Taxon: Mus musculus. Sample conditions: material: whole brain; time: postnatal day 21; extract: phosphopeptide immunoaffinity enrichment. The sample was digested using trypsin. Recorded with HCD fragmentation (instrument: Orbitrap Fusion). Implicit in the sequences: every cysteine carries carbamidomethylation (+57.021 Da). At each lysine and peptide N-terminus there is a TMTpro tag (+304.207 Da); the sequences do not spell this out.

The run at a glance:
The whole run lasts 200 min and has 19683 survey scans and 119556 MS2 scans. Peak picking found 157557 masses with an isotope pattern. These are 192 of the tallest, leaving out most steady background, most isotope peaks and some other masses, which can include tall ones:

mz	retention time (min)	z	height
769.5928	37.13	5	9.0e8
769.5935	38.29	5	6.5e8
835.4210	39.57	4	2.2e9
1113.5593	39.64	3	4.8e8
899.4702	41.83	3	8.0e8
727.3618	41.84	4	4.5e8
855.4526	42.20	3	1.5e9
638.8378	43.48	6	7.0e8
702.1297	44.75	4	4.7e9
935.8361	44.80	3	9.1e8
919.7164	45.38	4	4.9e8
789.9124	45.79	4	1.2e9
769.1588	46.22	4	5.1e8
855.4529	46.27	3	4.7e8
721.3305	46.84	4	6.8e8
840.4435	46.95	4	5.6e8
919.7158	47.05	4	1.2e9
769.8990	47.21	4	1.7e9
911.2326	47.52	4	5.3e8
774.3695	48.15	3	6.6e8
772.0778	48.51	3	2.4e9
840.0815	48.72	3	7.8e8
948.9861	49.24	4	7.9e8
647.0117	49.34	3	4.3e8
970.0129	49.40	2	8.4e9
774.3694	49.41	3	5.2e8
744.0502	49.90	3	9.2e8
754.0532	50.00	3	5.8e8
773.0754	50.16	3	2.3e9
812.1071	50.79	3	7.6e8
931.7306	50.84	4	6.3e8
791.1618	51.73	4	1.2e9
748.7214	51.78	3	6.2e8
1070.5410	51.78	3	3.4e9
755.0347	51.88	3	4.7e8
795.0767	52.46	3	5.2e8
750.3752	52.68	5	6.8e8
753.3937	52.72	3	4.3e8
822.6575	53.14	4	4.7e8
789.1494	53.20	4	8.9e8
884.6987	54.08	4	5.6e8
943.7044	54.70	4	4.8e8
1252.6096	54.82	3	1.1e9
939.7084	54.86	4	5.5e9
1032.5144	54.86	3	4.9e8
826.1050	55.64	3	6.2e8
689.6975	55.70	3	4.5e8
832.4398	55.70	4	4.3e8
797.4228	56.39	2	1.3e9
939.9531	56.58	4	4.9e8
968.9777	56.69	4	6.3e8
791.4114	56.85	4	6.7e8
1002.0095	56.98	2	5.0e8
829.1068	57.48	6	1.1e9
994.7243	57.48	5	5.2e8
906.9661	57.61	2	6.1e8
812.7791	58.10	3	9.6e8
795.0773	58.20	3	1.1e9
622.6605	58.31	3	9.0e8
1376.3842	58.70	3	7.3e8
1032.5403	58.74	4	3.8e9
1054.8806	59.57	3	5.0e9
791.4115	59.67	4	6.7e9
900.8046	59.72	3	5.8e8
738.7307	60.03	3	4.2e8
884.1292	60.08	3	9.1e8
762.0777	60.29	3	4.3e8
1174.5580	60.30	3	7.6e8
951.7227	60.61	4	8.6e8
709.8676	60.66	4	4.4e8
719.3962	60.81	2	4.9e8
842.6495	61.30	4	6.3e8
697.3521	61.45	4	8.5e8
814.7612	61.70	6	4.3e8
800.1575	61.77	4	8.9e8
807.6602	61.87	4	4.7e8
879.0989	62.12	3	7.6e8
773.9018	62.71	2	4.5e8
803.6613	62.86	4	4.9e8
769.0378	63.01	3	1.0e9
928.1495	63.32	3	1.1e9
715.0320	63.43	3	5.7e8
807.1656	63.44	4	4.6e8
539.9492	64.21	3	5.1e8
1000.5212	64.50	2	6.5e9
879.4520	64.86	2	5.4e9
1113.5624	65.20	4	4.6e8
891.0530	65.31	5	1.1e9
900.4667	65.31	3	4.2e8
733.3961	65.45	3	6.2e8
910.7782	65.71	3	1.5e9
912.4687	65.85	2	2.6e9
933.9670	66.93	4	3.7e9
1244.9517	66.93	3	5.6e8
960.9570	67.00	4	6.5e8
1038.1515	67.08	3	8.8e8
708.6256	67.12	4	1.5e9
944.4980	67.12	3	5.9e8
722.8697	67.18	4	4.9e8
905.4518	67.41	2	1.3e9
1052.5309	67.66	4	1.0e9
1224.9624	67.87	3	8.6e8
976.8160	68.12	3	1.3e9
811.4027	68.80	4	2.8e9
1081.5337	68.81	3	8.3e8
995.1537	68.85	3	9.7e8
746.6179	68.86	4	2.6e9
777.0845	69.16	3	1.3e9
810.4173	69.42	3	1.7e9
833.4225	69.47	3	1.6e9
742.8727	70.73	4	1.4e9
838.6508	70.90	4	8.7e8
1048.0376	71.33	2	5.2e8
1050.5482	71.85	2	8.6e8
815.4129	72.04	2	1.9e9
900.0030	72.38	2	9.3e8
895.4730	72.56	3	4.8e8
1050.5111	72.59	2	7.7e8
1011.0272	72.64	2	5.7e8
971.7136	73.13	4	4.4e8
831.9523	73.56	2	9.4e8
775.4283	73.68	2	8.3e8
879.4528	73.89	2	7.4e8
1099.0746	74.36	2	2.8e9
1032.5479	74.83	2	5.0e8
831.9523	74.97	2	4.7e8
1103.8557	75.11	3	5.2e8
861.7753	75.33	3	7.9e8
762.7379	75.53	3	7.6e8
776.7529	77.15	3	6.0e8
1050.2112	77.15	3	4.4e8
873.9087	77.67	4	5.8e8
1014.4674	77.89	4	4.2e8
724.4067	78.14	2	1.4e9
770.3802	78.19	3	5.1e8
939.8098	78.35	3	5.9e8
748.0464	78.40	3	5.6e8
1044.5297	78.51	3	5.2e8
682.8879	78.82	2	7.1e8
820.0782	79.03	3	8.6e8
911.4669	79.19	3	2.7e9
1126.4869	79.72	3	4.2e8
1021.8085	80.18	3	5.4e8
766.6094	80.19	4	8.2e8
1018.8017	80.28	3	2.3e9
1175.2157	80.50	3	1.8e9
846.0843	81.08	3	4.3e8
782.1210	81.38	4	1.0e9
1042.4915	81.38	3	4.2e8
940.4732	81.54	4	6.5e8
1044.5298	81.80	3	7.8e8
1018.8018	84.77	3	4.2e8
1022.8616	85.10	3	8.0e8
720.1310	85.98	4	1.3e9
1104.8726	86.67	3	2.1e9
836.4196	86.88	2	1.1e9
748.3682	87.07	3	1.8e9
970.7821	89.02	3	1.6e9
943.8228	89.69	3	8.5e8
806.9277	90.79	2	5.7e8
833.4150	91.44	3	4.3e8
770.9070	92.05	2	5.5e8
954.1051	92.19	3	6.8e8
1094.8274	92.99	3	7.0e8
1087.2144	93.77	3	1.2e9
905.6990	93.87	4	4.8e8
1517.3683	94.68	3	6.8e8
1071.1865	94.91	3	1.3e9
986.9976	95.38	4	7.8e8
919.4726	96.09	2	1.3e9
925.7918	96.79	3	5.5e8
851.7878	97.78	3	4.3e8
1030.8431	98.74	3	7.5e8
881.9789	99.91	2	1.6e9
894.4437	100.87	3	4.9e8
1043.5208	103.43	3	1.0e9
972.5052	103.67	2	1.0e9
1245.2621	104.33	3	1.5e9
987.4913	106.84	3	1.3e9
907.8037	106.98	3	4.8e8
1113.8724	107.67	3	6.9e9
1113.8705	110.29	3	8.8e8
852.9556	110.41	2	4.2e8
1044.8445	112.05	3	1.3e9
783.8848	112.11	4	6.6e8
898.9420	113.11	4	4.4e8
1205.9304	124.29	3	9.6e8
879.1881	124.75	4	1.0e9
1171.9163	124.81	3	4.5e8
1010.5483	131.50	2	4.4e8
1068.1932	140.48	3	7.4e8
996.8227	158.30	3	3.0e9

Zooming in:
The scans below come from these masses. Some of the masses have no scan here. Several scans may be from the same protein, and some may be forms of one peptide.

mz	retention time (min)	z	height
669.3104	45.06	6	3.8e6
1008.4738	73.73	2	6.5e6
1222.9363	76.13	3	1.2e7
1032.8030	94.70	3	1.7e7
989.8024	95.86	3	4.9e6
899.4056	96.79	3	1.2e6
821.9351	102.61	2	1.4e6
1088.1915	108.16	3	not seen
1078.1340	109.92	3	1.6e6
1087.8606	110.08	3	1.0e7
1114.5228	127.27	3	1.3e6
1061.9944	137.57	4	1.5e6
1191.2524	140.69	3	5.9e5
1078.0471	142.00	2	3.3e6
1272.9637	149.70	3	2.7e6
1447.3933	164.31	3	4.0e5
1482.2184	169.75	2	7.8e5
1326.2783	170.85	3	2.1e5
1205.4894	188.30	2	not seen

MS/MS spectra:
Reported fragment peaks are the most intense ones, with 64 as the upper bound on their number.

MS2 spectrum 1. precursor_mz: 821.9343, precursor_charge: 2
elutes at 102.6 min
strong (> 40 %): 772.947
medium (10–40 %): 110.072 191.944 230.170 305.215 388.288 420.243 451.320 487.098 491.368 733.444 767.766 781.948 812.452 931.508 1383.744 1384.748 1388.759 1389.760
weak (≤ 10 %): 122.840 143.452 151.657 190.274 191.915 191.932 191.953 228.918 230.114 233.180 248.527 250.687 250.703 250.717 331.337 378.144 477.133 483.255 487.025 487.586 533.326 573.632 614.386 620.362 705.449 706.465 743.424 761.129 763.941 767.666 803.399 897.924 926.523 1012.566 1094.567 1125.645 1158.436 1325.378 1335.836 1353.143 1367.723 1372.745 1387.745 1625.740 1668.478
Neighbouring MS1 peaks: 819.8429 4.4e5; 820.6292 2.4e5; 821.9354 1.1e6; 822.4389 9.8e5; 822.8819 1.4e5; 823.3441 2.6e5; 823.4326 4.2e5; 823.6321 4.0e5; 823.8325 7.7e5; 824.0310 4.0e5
Best candidate: DISLS(+79.97)EYK (99%)
Protein: Peroxiredoxin-1 (Prdx1, P35700)
Annotated peaks: 451.320 [y1] | 614.386 [y2] | 743.424 [y3] | 420.243 [b1] | 533.326 [b2] | 620.362 [b3] | 733.444 [b4] | 812.452 [y4-H3PO4] | 1012.566 [y6-H3PO4] | 1125.645 [y7-H3PO4] | 931.508 [b6-H3PO4] | 1094.567 [b7-H3PO4] | 705.449 [a4] | 772.947 [precursor-H3PO4²⁺] | 305.215 [cleaved tag]

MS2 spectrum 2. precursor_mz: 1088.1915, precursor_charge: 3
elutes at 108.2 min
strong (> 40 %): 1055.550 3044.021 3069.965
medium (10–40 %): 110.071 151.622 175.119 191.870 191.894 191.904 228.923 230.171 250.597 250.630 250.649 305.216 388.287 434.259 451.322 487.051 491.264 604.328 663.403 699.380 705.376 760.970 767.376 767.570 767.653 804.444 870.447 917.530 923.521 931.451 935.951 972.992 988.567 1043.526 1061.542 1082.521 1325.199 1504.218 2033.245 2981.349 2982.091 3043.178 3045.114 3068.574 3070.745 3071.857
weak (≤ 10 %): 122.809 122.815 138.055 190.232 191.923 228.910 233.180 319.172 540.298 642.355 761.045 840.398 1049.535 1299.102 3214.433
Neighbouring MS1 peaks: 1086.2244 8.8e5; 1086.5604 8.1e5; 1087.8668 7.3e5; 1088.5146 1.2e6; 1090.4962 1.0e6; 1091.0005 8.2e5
Best candidate: EVGDVIALS(+79.97)DISPSGAADHSQEPSPVGSR selected as M+1 (50%); or EVGDVIALSDIS(+79.97)PSGAADHSQEPSPVGSR selected as M+1 (30%); or EVGDVIALSDISPS(+79.97)GAADHSQEPSPVGSR selected as M+1 (10%)
The fragments leave the site open.
Protein: Protein Aster-A (Gramd1a, Q8VEF1)
Annotated peaks for the first candidate: 175.119 [y1] | 319.172 [y3] | 699.380 [y7] | 434.259 [b1] | 705.376 [b4] | 804.444 [b5] | 917.530 [b6] | 988.567 [b7] | 110.071 [Imm-H] | 305.216 [cleaved tag]

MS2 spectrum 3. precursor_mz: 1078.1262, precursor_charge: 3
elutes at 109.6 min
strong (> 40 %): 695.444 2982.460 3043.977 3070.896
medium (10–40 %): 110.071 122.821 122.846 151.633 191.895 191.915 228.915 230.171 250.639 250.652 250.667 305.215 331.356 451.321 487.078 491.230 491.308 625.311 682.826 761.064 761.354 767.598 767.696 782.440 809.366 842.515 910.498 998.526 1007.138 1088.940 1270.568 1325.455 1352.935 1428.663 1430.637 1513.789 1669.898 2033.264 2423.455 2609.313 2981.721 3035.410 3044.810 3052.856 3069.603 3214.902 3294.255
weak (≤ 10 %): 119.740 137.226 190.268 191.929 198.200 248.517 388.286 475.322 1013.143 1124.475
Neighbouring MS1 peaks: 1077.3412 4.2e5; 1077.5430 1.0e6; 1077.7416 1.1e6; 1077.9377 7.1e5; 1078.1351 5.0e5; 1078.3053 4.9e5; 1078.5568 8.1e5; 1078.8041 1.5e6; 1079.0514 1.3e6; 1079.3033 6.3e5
Best candidate: AVSGYQSHDDSSDNS(+79.97)ECS(+79.97)FPFK (20%); or AVSGYQSHDDSS(+79.97)DNSECS(+79.97)FPFK (15%); or AVSGYQSHDDSS(+79.97)DNS(+79.97)ECSFPFK (15%); or AVSGYQSHDDS(+79.97)SDNSECS(+79.97)FPFK (15%); or something unlisted (35%)
The fragments leave the site open.
Protein: Zinc finger MYM-type protein 2 (Zmym2, Q9CU65), if the peptide is right
Annotated peaks for the first candidate: 451.321 [y1] | 695.444 [y3] | 842.515 [y4] | 475.322 [b2] | 782.440 [b5] | 910.498 [b6] | 625.311 [b9²⁺] | 682.826 [b10²⁺] | 110.071 [Imm-H] | 305.215 [cleaved tag]

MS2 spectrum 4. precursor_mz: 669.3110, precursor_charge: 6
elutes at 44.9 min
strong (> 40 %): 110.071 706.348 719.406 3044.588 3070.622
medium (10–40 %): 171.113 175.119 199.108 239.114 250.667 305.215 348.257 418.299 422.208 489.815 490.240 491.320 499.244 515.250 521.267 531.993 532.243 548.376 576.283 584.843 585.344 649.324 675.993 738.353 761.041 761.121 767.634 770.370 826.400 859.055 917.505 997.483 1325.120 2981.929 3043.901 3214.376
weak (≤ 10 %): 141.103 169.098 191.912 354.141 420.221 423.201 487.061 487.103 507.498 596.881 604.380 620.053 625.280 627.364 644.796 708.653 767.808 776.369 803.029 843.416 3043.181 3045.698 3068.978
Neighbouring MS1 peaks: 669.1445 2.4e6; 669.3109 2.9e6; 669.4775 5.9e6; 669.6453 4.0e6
Best candidate: IWDPTPSHT(+79.97)PAGAATPGRGDTPGHAT(+79.97)PGHGGATSSAR (35%); or IWDPTPS(+79.97)HTPAGAATPGRGDTPGHAT(+79.97)PGHGGATSSAR (15%); or IWDPTPSHTPAGAAT(+79.97)PGRGDTPGHAT(+79.97)PGHGGATSSAR (15%); or IWDPTPSHTPAGAATPGRGDT(+79.97)PGHAT(+79.97)PGHGGATSSAR (15%); or something unlisted (20%)
The fragments leave the site open.
Protein: Splicing factor 3B subunit 1 (Sf3b1, Q99NB9), if the peptide is right
Annotated peaks for the first candidate: 175.119 [y1] | 420.221 [y4] | 521.267 [y5] | 649.324 [y7] | 706.348 [y8] | 843.416 [y9] | 422.208 [y9²⁺] | 997.483 [y11] | 499.244 [y11²⁺] | 708.653 [y22³⁺] | 418.299 [b1] | 604.380 [b2] | 719.406 [b3] | 917.505 [b5] | 490.240 [y11-H2O²⁺] | 576.283 [y13-H3PO4²⁺] | 141.103 [internal PA-CO] | 169.098 [internal PA] | 171.113 [internal PT-CO] | 199.108 [internal PT] | 423.201 [internal TPSH] | 110.071 [Imm-H] | 305.215 [cleaved tag]

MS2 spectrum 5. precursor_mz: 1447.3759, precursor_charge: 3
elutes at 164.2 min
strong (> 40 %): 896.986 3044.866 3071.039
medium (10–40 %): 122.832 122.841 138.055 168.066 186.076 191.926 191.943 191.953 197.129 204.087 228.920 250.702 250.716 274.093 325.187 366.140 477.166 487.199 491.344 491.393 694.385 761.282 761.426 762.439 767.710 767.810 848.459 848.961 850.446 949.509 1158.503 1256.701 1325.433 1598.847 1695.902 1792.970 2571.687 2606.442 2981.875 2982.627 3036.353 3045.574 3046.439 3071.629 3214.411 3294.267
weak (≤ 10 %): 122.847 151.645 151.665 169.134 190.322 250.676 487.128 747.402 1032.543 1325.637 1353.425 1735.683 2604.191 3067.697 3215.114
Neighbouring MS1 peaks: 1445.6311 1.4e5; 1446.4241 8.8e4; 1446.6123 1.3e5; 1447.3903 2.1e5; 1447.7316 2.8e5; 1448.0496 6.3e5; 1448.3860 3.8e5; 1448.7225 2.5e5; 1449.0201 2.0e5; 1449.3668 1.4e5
Best candidate: FQNSS(+79.97)VEDDDDVVFIEPVQPPPSSAPLVADQRPITF (50%); or FQNS(+79.97)SVEDDDDVVFIEPVQPPPSSAPLVADQRPITF (35%)
The fragments leave the site open.
Protein: Zinc finger MYM-type protein 2 (Zmym2, Q9CU65)
Annotated peaks for the first candidate: 761.426 [y6] | 1256.701 [y11] | 1598.847 [y15] | 1695.902 [y16] | 848.459 [y16²⁺] | 1792.970 [y17] | 896.986 [y17²⁺] | 694.385 [b3] | 1735.683 [b12] | 850.446 [b5-H3PO4] | 949.509 [b6-H3PO4] | 1158.503 [b7-H2O] | 325.187 [internal PVQ] | 848.961 [y16²⁺ M+1]

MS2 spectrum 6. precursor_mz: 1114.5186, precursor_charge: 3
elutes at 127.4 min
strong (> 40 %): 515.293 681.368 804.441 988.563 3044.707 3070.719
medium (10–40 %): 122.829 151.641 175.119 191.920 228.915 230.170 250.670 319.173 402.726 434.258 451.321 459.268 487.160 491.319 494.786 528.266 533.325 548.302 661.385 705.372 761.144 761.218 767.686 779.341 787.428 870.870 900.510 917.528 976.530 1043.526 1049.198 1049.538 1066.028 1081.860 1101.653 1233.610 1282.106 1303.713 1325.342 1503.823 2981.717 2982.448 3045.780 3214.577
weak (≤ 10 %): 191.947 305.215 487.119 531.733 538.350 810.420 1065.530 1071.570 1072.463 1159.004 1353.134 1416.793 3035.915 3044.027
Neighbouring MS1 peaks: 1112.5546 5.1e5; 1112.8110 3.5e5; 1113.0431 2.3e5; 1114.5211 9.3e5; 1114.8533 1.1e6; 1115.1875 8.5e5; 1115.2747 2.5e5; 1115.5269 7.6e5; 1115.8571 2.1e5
Best candidate: EVGDVIALSDISPSGAADHS(+79.97)QEPS(+79.97)PVGSR (80%); or EVGDVIALSDISPS(+79.97)GAADHSQEPS(+79.97)PVGSR (15%)
The fragments leave the site open.
Protein: Protein Aster-A (Gramd1a, Q8VEF1)
Annotated peaks for the first candidate: 175.119 [y1] | 319.173 [y3] | 515.293 [y5] | 779.341 [y7] | 434.258 [b1] | 533.325 [b2] | 705.372 [b4] | 804.441 [b5] | 917.528 [b6] | 988.563 [b7] | 1101.653 [b8] | 1303.713 [b10] | 1416.793 [b11] | 1503.823 [b12] | 1282.106 [b22²⁺] | 681.368 [y7-H3PO4] | 870.870 [y17-H3PO4²⁺] | 1081.860 [precursor-H3PO4³⁺] | 305.215 [cleaved tag]

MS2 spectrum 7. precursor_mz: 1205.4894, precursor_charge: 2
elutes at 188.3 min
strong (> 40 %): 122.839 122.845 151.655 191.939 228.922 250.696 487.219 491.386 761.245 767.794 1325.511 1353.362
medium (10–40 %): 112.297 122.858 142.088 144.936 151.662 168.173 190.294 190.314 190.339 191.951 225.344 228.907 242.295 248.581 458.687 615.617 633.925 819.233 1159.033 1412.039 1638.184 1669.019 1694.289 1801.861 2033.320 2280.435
Best candidate: no peptide assigned

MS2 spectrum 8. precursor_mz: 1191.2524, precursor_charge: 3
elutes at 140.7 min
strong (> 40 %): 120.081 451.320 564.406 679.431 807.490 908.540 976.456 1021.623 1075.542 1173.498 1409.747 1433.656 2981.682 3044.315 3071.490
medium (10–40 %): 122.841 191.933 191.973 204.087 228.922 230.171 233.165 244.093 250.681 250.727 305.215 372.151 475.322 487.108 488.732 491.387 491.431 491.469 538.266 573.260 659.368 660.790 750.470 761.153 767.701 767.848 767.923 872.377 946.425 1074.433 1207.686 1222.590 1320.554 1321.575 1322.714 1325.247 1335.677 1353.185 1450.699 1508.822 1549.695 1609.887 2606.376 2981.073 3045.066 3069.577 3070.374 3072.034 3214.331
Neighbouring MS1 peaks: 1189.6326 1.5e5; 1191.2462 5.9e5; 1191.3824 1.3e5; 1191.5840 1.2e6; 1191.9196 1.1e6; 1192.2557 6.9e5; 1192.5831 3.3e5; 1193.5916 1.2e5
Best candidate: GLS(+79.97)DDSDVFIDQQSATVSDGELTGADLK (95%)
Protein: Regulator of G-protein signaling 12 (Rgs12, D3Z0G5)
Annotated peaks: 451.320 [y1] | 564.406 [y2] | 679.431 [y3] | 750.470 [y4] | 807.490 [y5] | 908.540 [y6] | 1021.623 [y7] | 1207.686 [y9] | 1322.714 [y10] | 1409.747 [y11] | 1508.822 [y12] | 475.322 [b2] | 872.377 [b5] | 1074.433 [b7] | 1173.498 [b8] | 1433.656 [b10] | 659.368 [b4-H3PO4] | 976.456 [b7-H3PO4] | 1222.590 [b9-H3PO4] | 1335.677 [b10-H3PO4] | 1450.699 [b11-H3PO4] | 244.093 [internal DQ] | 372.151 [internal DQQ] | 120.081 [Imm-F] | 305.215 [cleaved tag]

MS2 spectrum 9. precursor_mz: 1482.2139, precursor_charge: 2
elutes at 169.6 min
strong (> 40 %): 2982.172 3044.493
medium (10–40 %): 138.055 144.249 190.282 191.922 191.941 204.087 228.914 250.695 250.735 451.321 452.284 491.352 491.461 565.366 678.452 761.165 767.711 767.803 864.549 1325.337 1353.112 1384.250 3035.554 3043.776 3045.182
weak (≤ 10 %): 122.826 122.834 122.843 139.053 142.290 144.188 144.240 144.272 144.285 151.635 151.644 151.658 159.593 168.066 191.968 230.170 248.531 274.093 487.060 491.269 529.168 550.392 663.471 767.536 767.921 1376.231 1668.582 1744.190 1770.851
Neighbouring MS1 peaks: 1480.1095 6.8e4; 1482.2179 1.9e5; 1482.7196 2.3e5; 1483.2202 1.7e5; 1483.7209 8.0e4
Best candidate: FIIGSVS(+79.97)EDNS(+79.97)EDEISNLVK (30%); or FIIGS(+79.97)VSEDNS(+79.97)EDEISNLVK (30%); or FIIGS(+79.97)VS(+79.97)EDNSEDEISNLVK (25%)
The fragments leave the site open.
Protein: Acetyl-CoA carboxylase 1 (Acaca, Q5SWU9)
Annotated peaks for the first candidate: 451.321 [y1] | 550.392 [y2] | 663.471 [y3] | 864.549 [y5] | 452.284 [b1] | 565.366 [b2] | 678.452 [b3]

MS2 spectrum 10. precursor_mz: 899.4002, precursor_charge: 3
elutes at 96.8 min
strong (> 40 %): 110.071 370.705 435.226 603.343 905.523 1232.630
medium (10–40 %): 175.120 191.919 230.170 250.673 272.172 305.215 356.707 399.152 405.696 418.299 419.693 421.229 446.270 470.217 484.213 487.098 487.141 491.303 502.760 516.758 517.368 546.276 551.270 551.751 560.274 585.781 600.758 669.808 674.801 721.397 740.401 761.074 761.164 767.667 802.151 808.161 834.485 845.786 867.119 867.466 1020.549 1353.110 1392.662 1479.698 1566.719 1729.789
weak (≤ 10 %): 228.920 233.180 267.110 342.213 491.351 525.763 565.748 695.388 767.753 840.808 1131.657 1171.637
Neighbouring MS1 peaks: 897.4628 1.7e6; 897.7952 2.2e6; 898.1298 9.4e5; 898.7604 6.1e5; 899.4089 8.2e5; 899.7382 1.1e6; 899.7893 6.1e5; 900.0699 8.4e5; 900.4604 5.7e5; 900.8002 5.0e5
Best candidate: S(+79.97)GTAHEYSSCPDDAIFQSLAR (90%); or SGT(+79.97)AHEYSSCPDDAIFQSLAR (10%)
The fragments leave the site open.
Protein: Carboxypeptidase E (Cpe, Q00493)
Annotated peaks for the first candidate: 175.120 [y1] | 446.270 [y4] | 721.397 [y6] | 834.485 [y7] | 905.523 [y8] | 1020.549 [y9] | 1232.630 [y11] | 1392.662 [y12] | 1479.698 [y13] | 1566.719 [y14] | 1729.789 [y15] | 419.693 [b5²⁺] | 484.213 [b6²⁺] | 565.748 [b7²⁺] | 342.213 [y3-NH3] | 603.343 [b4-H3PO4] | 740.401 [b5-H3PO4] | 370.705 [b5-H3PO4²⁺] | 435.226 [b6-H3PO4²⁺] | 516.758 [b7-H3PO4²⁺] | 560.274 [b8-H3PO4²⁺] | 267.110 [internal HE] | 399.152 [internal PDDA] | 110.071 [Imm-H] | 305.215 [cleaved tag]

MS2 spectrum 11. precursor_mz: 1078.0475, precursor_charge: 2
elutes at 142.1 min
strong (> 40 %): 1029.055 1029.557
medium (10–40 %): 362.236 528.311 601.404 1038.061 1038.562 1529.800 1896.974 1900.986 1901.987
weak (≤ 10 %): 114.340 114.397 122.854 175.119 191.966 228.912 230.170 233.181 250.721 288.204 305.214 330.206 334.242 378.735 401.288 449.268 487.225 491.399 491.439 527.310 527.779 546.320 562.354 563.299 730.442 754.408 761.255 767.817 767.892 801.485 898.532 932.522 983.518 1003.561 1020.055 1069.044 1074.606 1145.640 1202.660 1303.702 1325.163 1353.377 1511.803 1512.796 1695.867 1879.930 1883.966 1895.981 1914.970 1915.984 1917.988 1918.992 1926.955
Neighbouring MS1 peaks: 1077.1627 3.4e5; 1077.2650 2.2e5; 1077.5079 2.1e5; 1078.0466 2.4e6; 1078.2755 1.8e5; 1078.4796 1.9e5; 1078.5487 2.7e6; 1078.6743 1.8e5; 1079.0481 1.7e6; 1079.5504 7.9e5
Best candidate: GPS(+79.97)PETGAAAMAESIIIR (99%)
Protein: Nuclear protein localization protein 4 homolog (Nploc4, A0A991EQV5)
Annotated peaks: 175.119 [y1] | 288.204 [y2] | 401.288 [y3] | 601.404 [y5] | 730.442 [y6] | 801.485 [y7] | 932.522 [y8] | 1003.561 [y9] | 1074.606 [y10] | 1145.640 [y11] | 1202.660 [y12] | 1303.702 [y13] | 1529.800 [y15] | 362.236 [b1] | 1511.803 [y15-H2O] | 1695.867 [y17-H3PO4] | 528.311 [b3-H3PO4] | 754.408 [b5-H3PO4] | 983.518 [b8-H3PO4] | 334.242 [a1] | 1029.055 [precursor-H3PO4²⁺] | 1069.044 [precursor-H2O²⁺] | 305.214 [cleaved tag] | 1029.557 [precursor-H3PO4²⁺ M+1] | 1512.796 [y15-H2O M+1]

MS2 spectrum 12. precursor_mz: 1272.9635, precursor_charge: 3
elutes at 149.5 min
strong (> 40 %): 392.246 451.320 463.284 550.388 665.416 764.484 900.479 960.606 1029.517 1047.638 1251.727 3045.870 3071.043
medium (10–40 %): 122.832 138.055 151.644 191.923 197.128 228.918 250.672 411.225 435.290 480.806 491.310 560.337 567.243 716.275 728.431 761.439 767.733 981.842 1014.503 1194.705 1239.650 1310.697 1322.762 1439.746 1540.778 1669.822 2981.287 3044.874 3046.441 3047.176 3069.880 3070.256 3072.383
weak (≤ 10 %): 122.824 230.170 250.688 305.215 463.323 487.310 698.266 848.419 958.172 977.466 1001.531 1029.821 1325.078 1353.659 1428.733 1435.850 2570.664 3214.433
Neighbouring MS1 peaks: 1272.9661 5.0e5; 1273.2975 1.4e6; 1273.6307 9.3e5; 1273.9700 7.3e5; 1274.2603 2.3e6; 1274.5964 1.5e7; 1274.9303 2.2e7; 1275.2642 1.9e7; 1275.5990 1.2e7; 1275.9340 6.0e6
Best candidate: SAPPAGDEPLAETESES(+79.97)EAELAGFSPVVDVK (55%); or SAPPAGDEPLAETES(+79.97)ESEAELAGFSPVVDVK (45%)
The fragments leave the site open.
Protein: Reticulophagy regulator 2 (Retreg2, Q6NS82)
Annotated peaks for the first candidate: 451.320 [y1] | 550.388 [y2] | 665.416 [y3] | 764.484 [y4] | 960.606 [y6] | 480.806 [y6²⁺] | 1047.638 [y7] | 1194.705 [y8] | 1251.727 [y9] | 1322.762 [y10] | 1435.850 [y11] | 392.246 [b1] | 463.284 [b2] | 560.337 [b3] | 728.431 [b5] | 900.479 [b7] | 1029.517 [b8] | 1239.650 [b10] | 1310.697 [b11] | 1439.746 [b12] | 1540.778 [b13] | 1669.822 [b14] | 435.290 [a2] | 197.128 [internal PV] | 411.225 [internal EPLA] | 567.243 [internal PPAGDE] | 305.215 [cleaved tag]

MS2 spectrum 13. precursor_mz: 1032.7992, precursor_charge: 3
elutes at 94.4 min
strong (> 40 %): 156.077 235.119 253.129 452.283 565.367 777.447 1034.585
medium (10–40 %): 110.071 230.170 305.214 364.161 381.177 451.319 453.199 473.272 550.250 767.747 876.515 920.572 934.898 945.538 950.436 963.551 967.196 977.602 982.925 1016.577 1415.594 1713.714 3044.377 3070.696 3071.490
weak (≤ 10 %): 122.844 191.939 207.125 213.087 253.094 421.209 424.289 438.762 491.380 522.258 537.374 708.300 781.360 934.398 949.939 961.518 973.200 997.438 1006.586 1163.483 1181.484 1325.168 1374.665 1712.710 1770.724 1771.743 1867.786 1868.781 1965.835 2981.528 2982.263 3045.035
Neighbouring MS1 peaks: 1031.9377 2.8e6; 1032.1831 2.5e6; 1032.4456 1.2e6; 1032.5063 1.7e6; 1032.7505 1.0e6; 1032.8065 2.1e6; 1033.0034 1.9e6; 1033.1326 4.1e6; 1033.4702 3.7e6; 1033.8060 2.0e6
Best candidate: FLPDVSAPPPEEPHS(+79.97)DSEGAGSGAQPH (95%); or FLPDVSAPPPEEPHSDS(+79.97)EGAGSGAQPH (5%)
The fragments leave the site open.
Protein: Reticulophagy regulator 2 (Retreg2, Q6NS82)
Annotated peaks for the first candidate: 156.077 [y1] | 253.129 [y2] | 781.360 [y9] | 997.438 [y11] | 452.283 [b1] | 565.367 [b2] | 777.447 [b4] | 876.515 [b5] | 963.551 [b6] | 1034.585 [b7] | 235.119 [y2-H2O] | 364.161 [y3-NH3] | 1181.484 [y13-H3PO4] | 1415.594 [y15-H3PO4] | 708.300 [y15-H3PO4²⁺] | 1770.724 [y18-H3PO4] | 1867.786 [y19-H3PO4] | 934.398 [y19-H3PO4²⁺] | 982.925 [y20-H3PO4²⁺] | 945.538 [b6-H2O] | 1016.577 [b7-H2O] | 424.289 [a1] | 537.374 [a2] | 1006.586 [a7] | 213.087 [internal PD] | 421.209 [internal PPPE] | 453.199 [internal PPEE] | 550.250 [internal PPPEE] | 110.071 [Imm-H] | 305.214 [cleaved tag] | 934.898 [y19-H3PO4²⁺ M+1] | 1868.781 [y19-H3PO4 M+1]

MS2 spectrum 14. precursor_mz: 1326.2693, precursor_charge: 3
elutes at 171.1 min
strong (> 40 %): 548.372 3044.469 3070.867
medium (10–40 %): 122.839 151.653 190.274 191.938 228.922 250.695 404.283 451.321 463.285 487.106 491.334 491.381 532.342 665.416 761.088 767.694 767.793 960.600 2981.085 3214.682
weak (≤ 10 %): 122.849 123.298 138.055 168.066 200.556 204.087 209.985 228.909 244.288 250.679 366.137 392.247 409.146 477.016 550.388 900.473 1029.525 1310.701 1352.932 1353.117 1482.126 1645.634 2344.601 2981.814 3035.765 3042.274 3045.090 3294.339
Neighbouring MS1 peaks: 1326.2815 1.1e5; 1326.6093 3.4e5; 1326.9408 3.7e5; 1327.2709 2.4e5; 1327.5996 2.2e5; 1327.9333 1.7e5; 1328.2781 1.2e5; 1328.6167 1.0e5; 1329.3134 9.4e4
Best candidate: SAPPAGDEPLAETES(+79.97)ES(+79.97)EAELAGFS(+79.97)PVVDVK (35%); or SAPPAGDEPLAET(+79.97)ESES(+79.97)EAELAGFS(+79.97)PVVDVK (25%); or SAPPAGDEPLAET(+79.97)ES(+79.97)ESEAELAGFS(+79.97)PVVDVK (25%); or something unlisted (15%)
The fragments leave the site open.
Protein: Reticulophagy regulator 2 (Retreg2, Q6NS82)
Annotated peaks for the first candidate: 451.321 [y1] | 550.388 [y2] | 665.416 [y3] | 960.600 [y6] | 392.247 [b1] | 463.285 [b2] | 900.473 [b7] | 1029.525 [b8] | 1310.701 [b11] | 3294.339 [b28-H2O] | 532.342 [a3]

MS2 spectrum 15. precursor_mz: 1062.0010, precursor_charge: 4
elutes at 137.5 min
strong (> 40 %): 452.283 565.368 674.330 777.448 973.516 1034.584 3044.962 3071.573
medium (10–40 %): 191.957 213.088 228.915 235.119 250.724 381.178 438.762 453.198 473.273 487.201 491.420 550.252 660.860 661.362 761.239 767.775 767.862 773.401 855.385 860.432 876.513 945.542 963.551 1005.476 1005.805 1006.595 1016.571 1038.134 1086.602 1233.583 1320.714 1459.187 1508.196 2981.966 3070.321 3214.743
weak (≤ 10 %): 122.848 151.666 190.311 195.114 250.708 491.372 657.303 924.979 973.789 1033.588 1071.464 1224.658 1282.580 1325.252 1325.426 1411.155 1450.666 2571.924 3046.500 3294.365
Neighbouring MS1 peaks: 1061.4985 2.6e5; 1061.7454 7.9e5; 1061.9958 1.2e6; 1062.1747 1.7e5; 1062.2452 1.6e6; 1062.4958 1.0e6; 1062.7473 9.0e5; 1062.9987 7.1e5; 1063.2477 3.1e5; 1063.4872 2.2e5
Best candidate: FLPDVSAPPPEEPHS(+79.97)DS(+79.97)EGAGSGAQPHLLSVPELCR selected as M+1 (70%); or FLPDVSAPPPEEPHS(+79.97)DSEGAGS(+79.97)GAQPHLLSVPELCR selected as M+1 (10%); or FLPDVSAPPPEEPHSDS(+79.97)EGAGS(+79.97)GAQPHLLSVPELCR selected as M+1 (10%)
The fragments leave the site open.
Protein: Reticulophagy regulator 2 (Retreg2, Q6NS82)
Annotated peaks for the first candidate: 674.330 [y5] | 773.401 [y6] | 860.432 [y7] | 973.516 [y8] | 1086.602 [y9] | 1320.714 [y11] | 660.860 [y11²⁺] | 924.979 [y18²⁺] | 452.283 [b1] | 565.368 [b2] | 777.448 [b4] | 876.513 [b5] | 963.551 [b6] | 1034.584 [b7] | 657.303 [y5-NH3] | 945.542 [b6-H2O] | 1016.571 [b7-H2O] | 1006.595 [a7] | 195.114 [internal PP] | 213.088 [internal PD] | 235.119 [internal PH] | 453.198 [internal PPEE] | 550.252 [internal PPPEE] | 661.362 [y11²⁺ M+1]

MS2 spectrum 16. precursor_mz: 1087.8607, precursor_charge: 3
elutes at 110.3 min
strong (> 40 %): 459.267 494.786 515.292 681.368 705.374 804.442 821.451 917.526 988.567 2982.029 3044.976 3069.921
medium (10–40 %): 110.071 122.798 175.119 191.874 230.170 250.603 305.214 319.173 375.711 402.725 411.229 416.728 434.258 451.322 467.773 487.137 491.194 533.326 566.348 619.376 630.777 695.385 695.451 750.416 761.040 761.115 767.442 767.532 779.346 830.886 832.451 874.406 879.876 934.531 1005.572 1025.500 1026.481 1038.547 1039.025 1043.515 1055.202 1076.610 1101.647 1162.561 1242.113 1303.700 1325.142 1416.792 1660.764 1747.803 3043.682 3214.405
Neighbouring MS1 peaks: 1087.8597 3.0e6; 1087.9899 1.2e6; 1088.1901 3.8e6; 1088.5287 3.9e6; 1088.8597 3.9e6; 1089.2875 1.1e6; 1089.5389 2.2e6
Best candidate: EVGDVIALSDISPSGAADHSQEPS(+79.97)PVGSR (99%)
Protein: Protein Aster-A (Gramd1a, Q8VEF1)
Annotated peaks: 175.119 [y1] | 319.173 [y3] | 515.292 [y5] | 779.346 [y7] | 630.777 [y11²⁺] | 879.876 [y17²⁺] | 434.258 [b1] | 533.326 [b2] | 705.374 [b4] | 804.442 [b5] | 917.526 [b6] | 988.567 [b7] | 1101.647 [b8] | 1303.700 [b10] | 1416.792 [b11] | 1242.113 [b22²⁺] | 681.368 [y7-H3PO4] | 1025.500 [y10-H3PO4] | 1162.561 [y11-H3PO4] | 1660.764 [y17-H3PO4] | 830.886 [y17-H3PO4²⁺] | 1747.803 [y18-H3PO4] | 874.406 [y18-H3PO4²⁺] | 1325.142 [b24-H3PO4²⁺] | 1055.202 [precursor-H3PO4³⁺] | 110.071 [Imm-H] | 305.214 [cleaved tag]

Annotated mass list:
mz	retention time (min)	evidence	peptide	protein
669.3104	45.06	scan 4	IWDPTPSHT(+79.97)PAGAATPGRGDTPGHAT(+79.97)PGHGGATSSAR (only a guess)	Sf3b1, if the peptide is right
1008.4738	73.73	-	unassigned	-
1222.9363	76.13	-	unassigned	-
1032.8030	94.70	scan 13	FLPDVSAPPPEEPHS(+79.97)DSEGAGSGAQPH (site uncertain)	Retreg2
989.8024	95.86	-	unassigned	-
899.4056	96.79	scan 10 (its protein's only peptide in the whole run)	S(+79.97)GTAHEYSSCPDDAIFQSLAR (site uncertain)	Cpe (rests on one peptide)
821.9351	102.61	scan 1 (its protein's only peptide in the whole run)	DISLS(+79.97)EYK	Prdx1 (rests on one peptide)
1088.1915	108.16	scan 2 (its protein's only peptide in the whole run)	EVGDVIALS(+79.97)DISPSGAADHSQEPSPVGSR selected as M+1 (site uncertain)	Gramd1a (rests on one peptide)
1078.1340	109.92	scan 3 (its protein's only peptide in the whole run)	AVSGYQSHDDSSDNS(+79.97)ECS(+79.97)FPFK (only a guess)	Zmym2, if the peptide is right (rests on one peptide)
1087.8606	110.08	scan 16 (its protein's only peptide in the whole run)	EVGDVIALSDISPSGAADHSQEPS(+79.97)PVGSR	Gramd1a (rests on one peptide)
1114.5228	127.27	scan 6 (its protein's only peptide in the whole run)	EVGDVIALSDISPSGAADHS(+79.97)QEPS(+79.97)PVGSR (site uncertain)	Gramd1a (rests on one peptide)
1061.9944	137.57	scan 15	FLPDVSAPPPEEPHS(+79.97)DS(+79.97)EGAGSGAQPHLLSVPELCR selected as M+1 (site uncertain)	Retreg2
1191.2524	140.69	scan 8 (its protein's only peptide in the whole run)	GLS(+79.97)DDSDVFIDQQSATVSDGELTGADLK	Rgs12 (rests on one peptide)
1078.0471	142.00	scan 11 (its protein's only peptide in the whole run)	GPS(+79.97)PETGAAAMAESIIIR	Nploc4 (rests on one peptide)
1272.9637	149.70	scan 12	SAPPAGDEPLAETESES(+79.97)EAELAGFSPVVDVK (site uncertain)	Retreg2
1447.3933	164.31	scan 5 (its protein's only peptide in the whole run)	FQNSS(+79.97)VEDDDDVVFIEPVQPPPSSAPLVADQRPITF (site uncertain)	Zmym2 (rests on one peptide)
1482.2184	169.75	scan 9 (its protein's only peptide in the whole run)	FIIGSVS(+79.97)EDNS(+79.97)EDEISNLVK (site uncertain)	Acaca (rests on one peptide)
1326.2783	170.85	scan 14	SAPPAGDEPLAETES(+79.97)ES(+79.97)EAELAGFS(+79.97)PVVDVK (site uncertain)	Retreg2
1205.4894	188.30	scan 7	unassigned	-

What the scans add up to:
- Scans 12, 13, 14 and 15: 3 peptides of Reticulophagy regulator 2 (Retreg2, Q6NS82). These scans cover residues 119-154 and 262-292 of its 541 residues.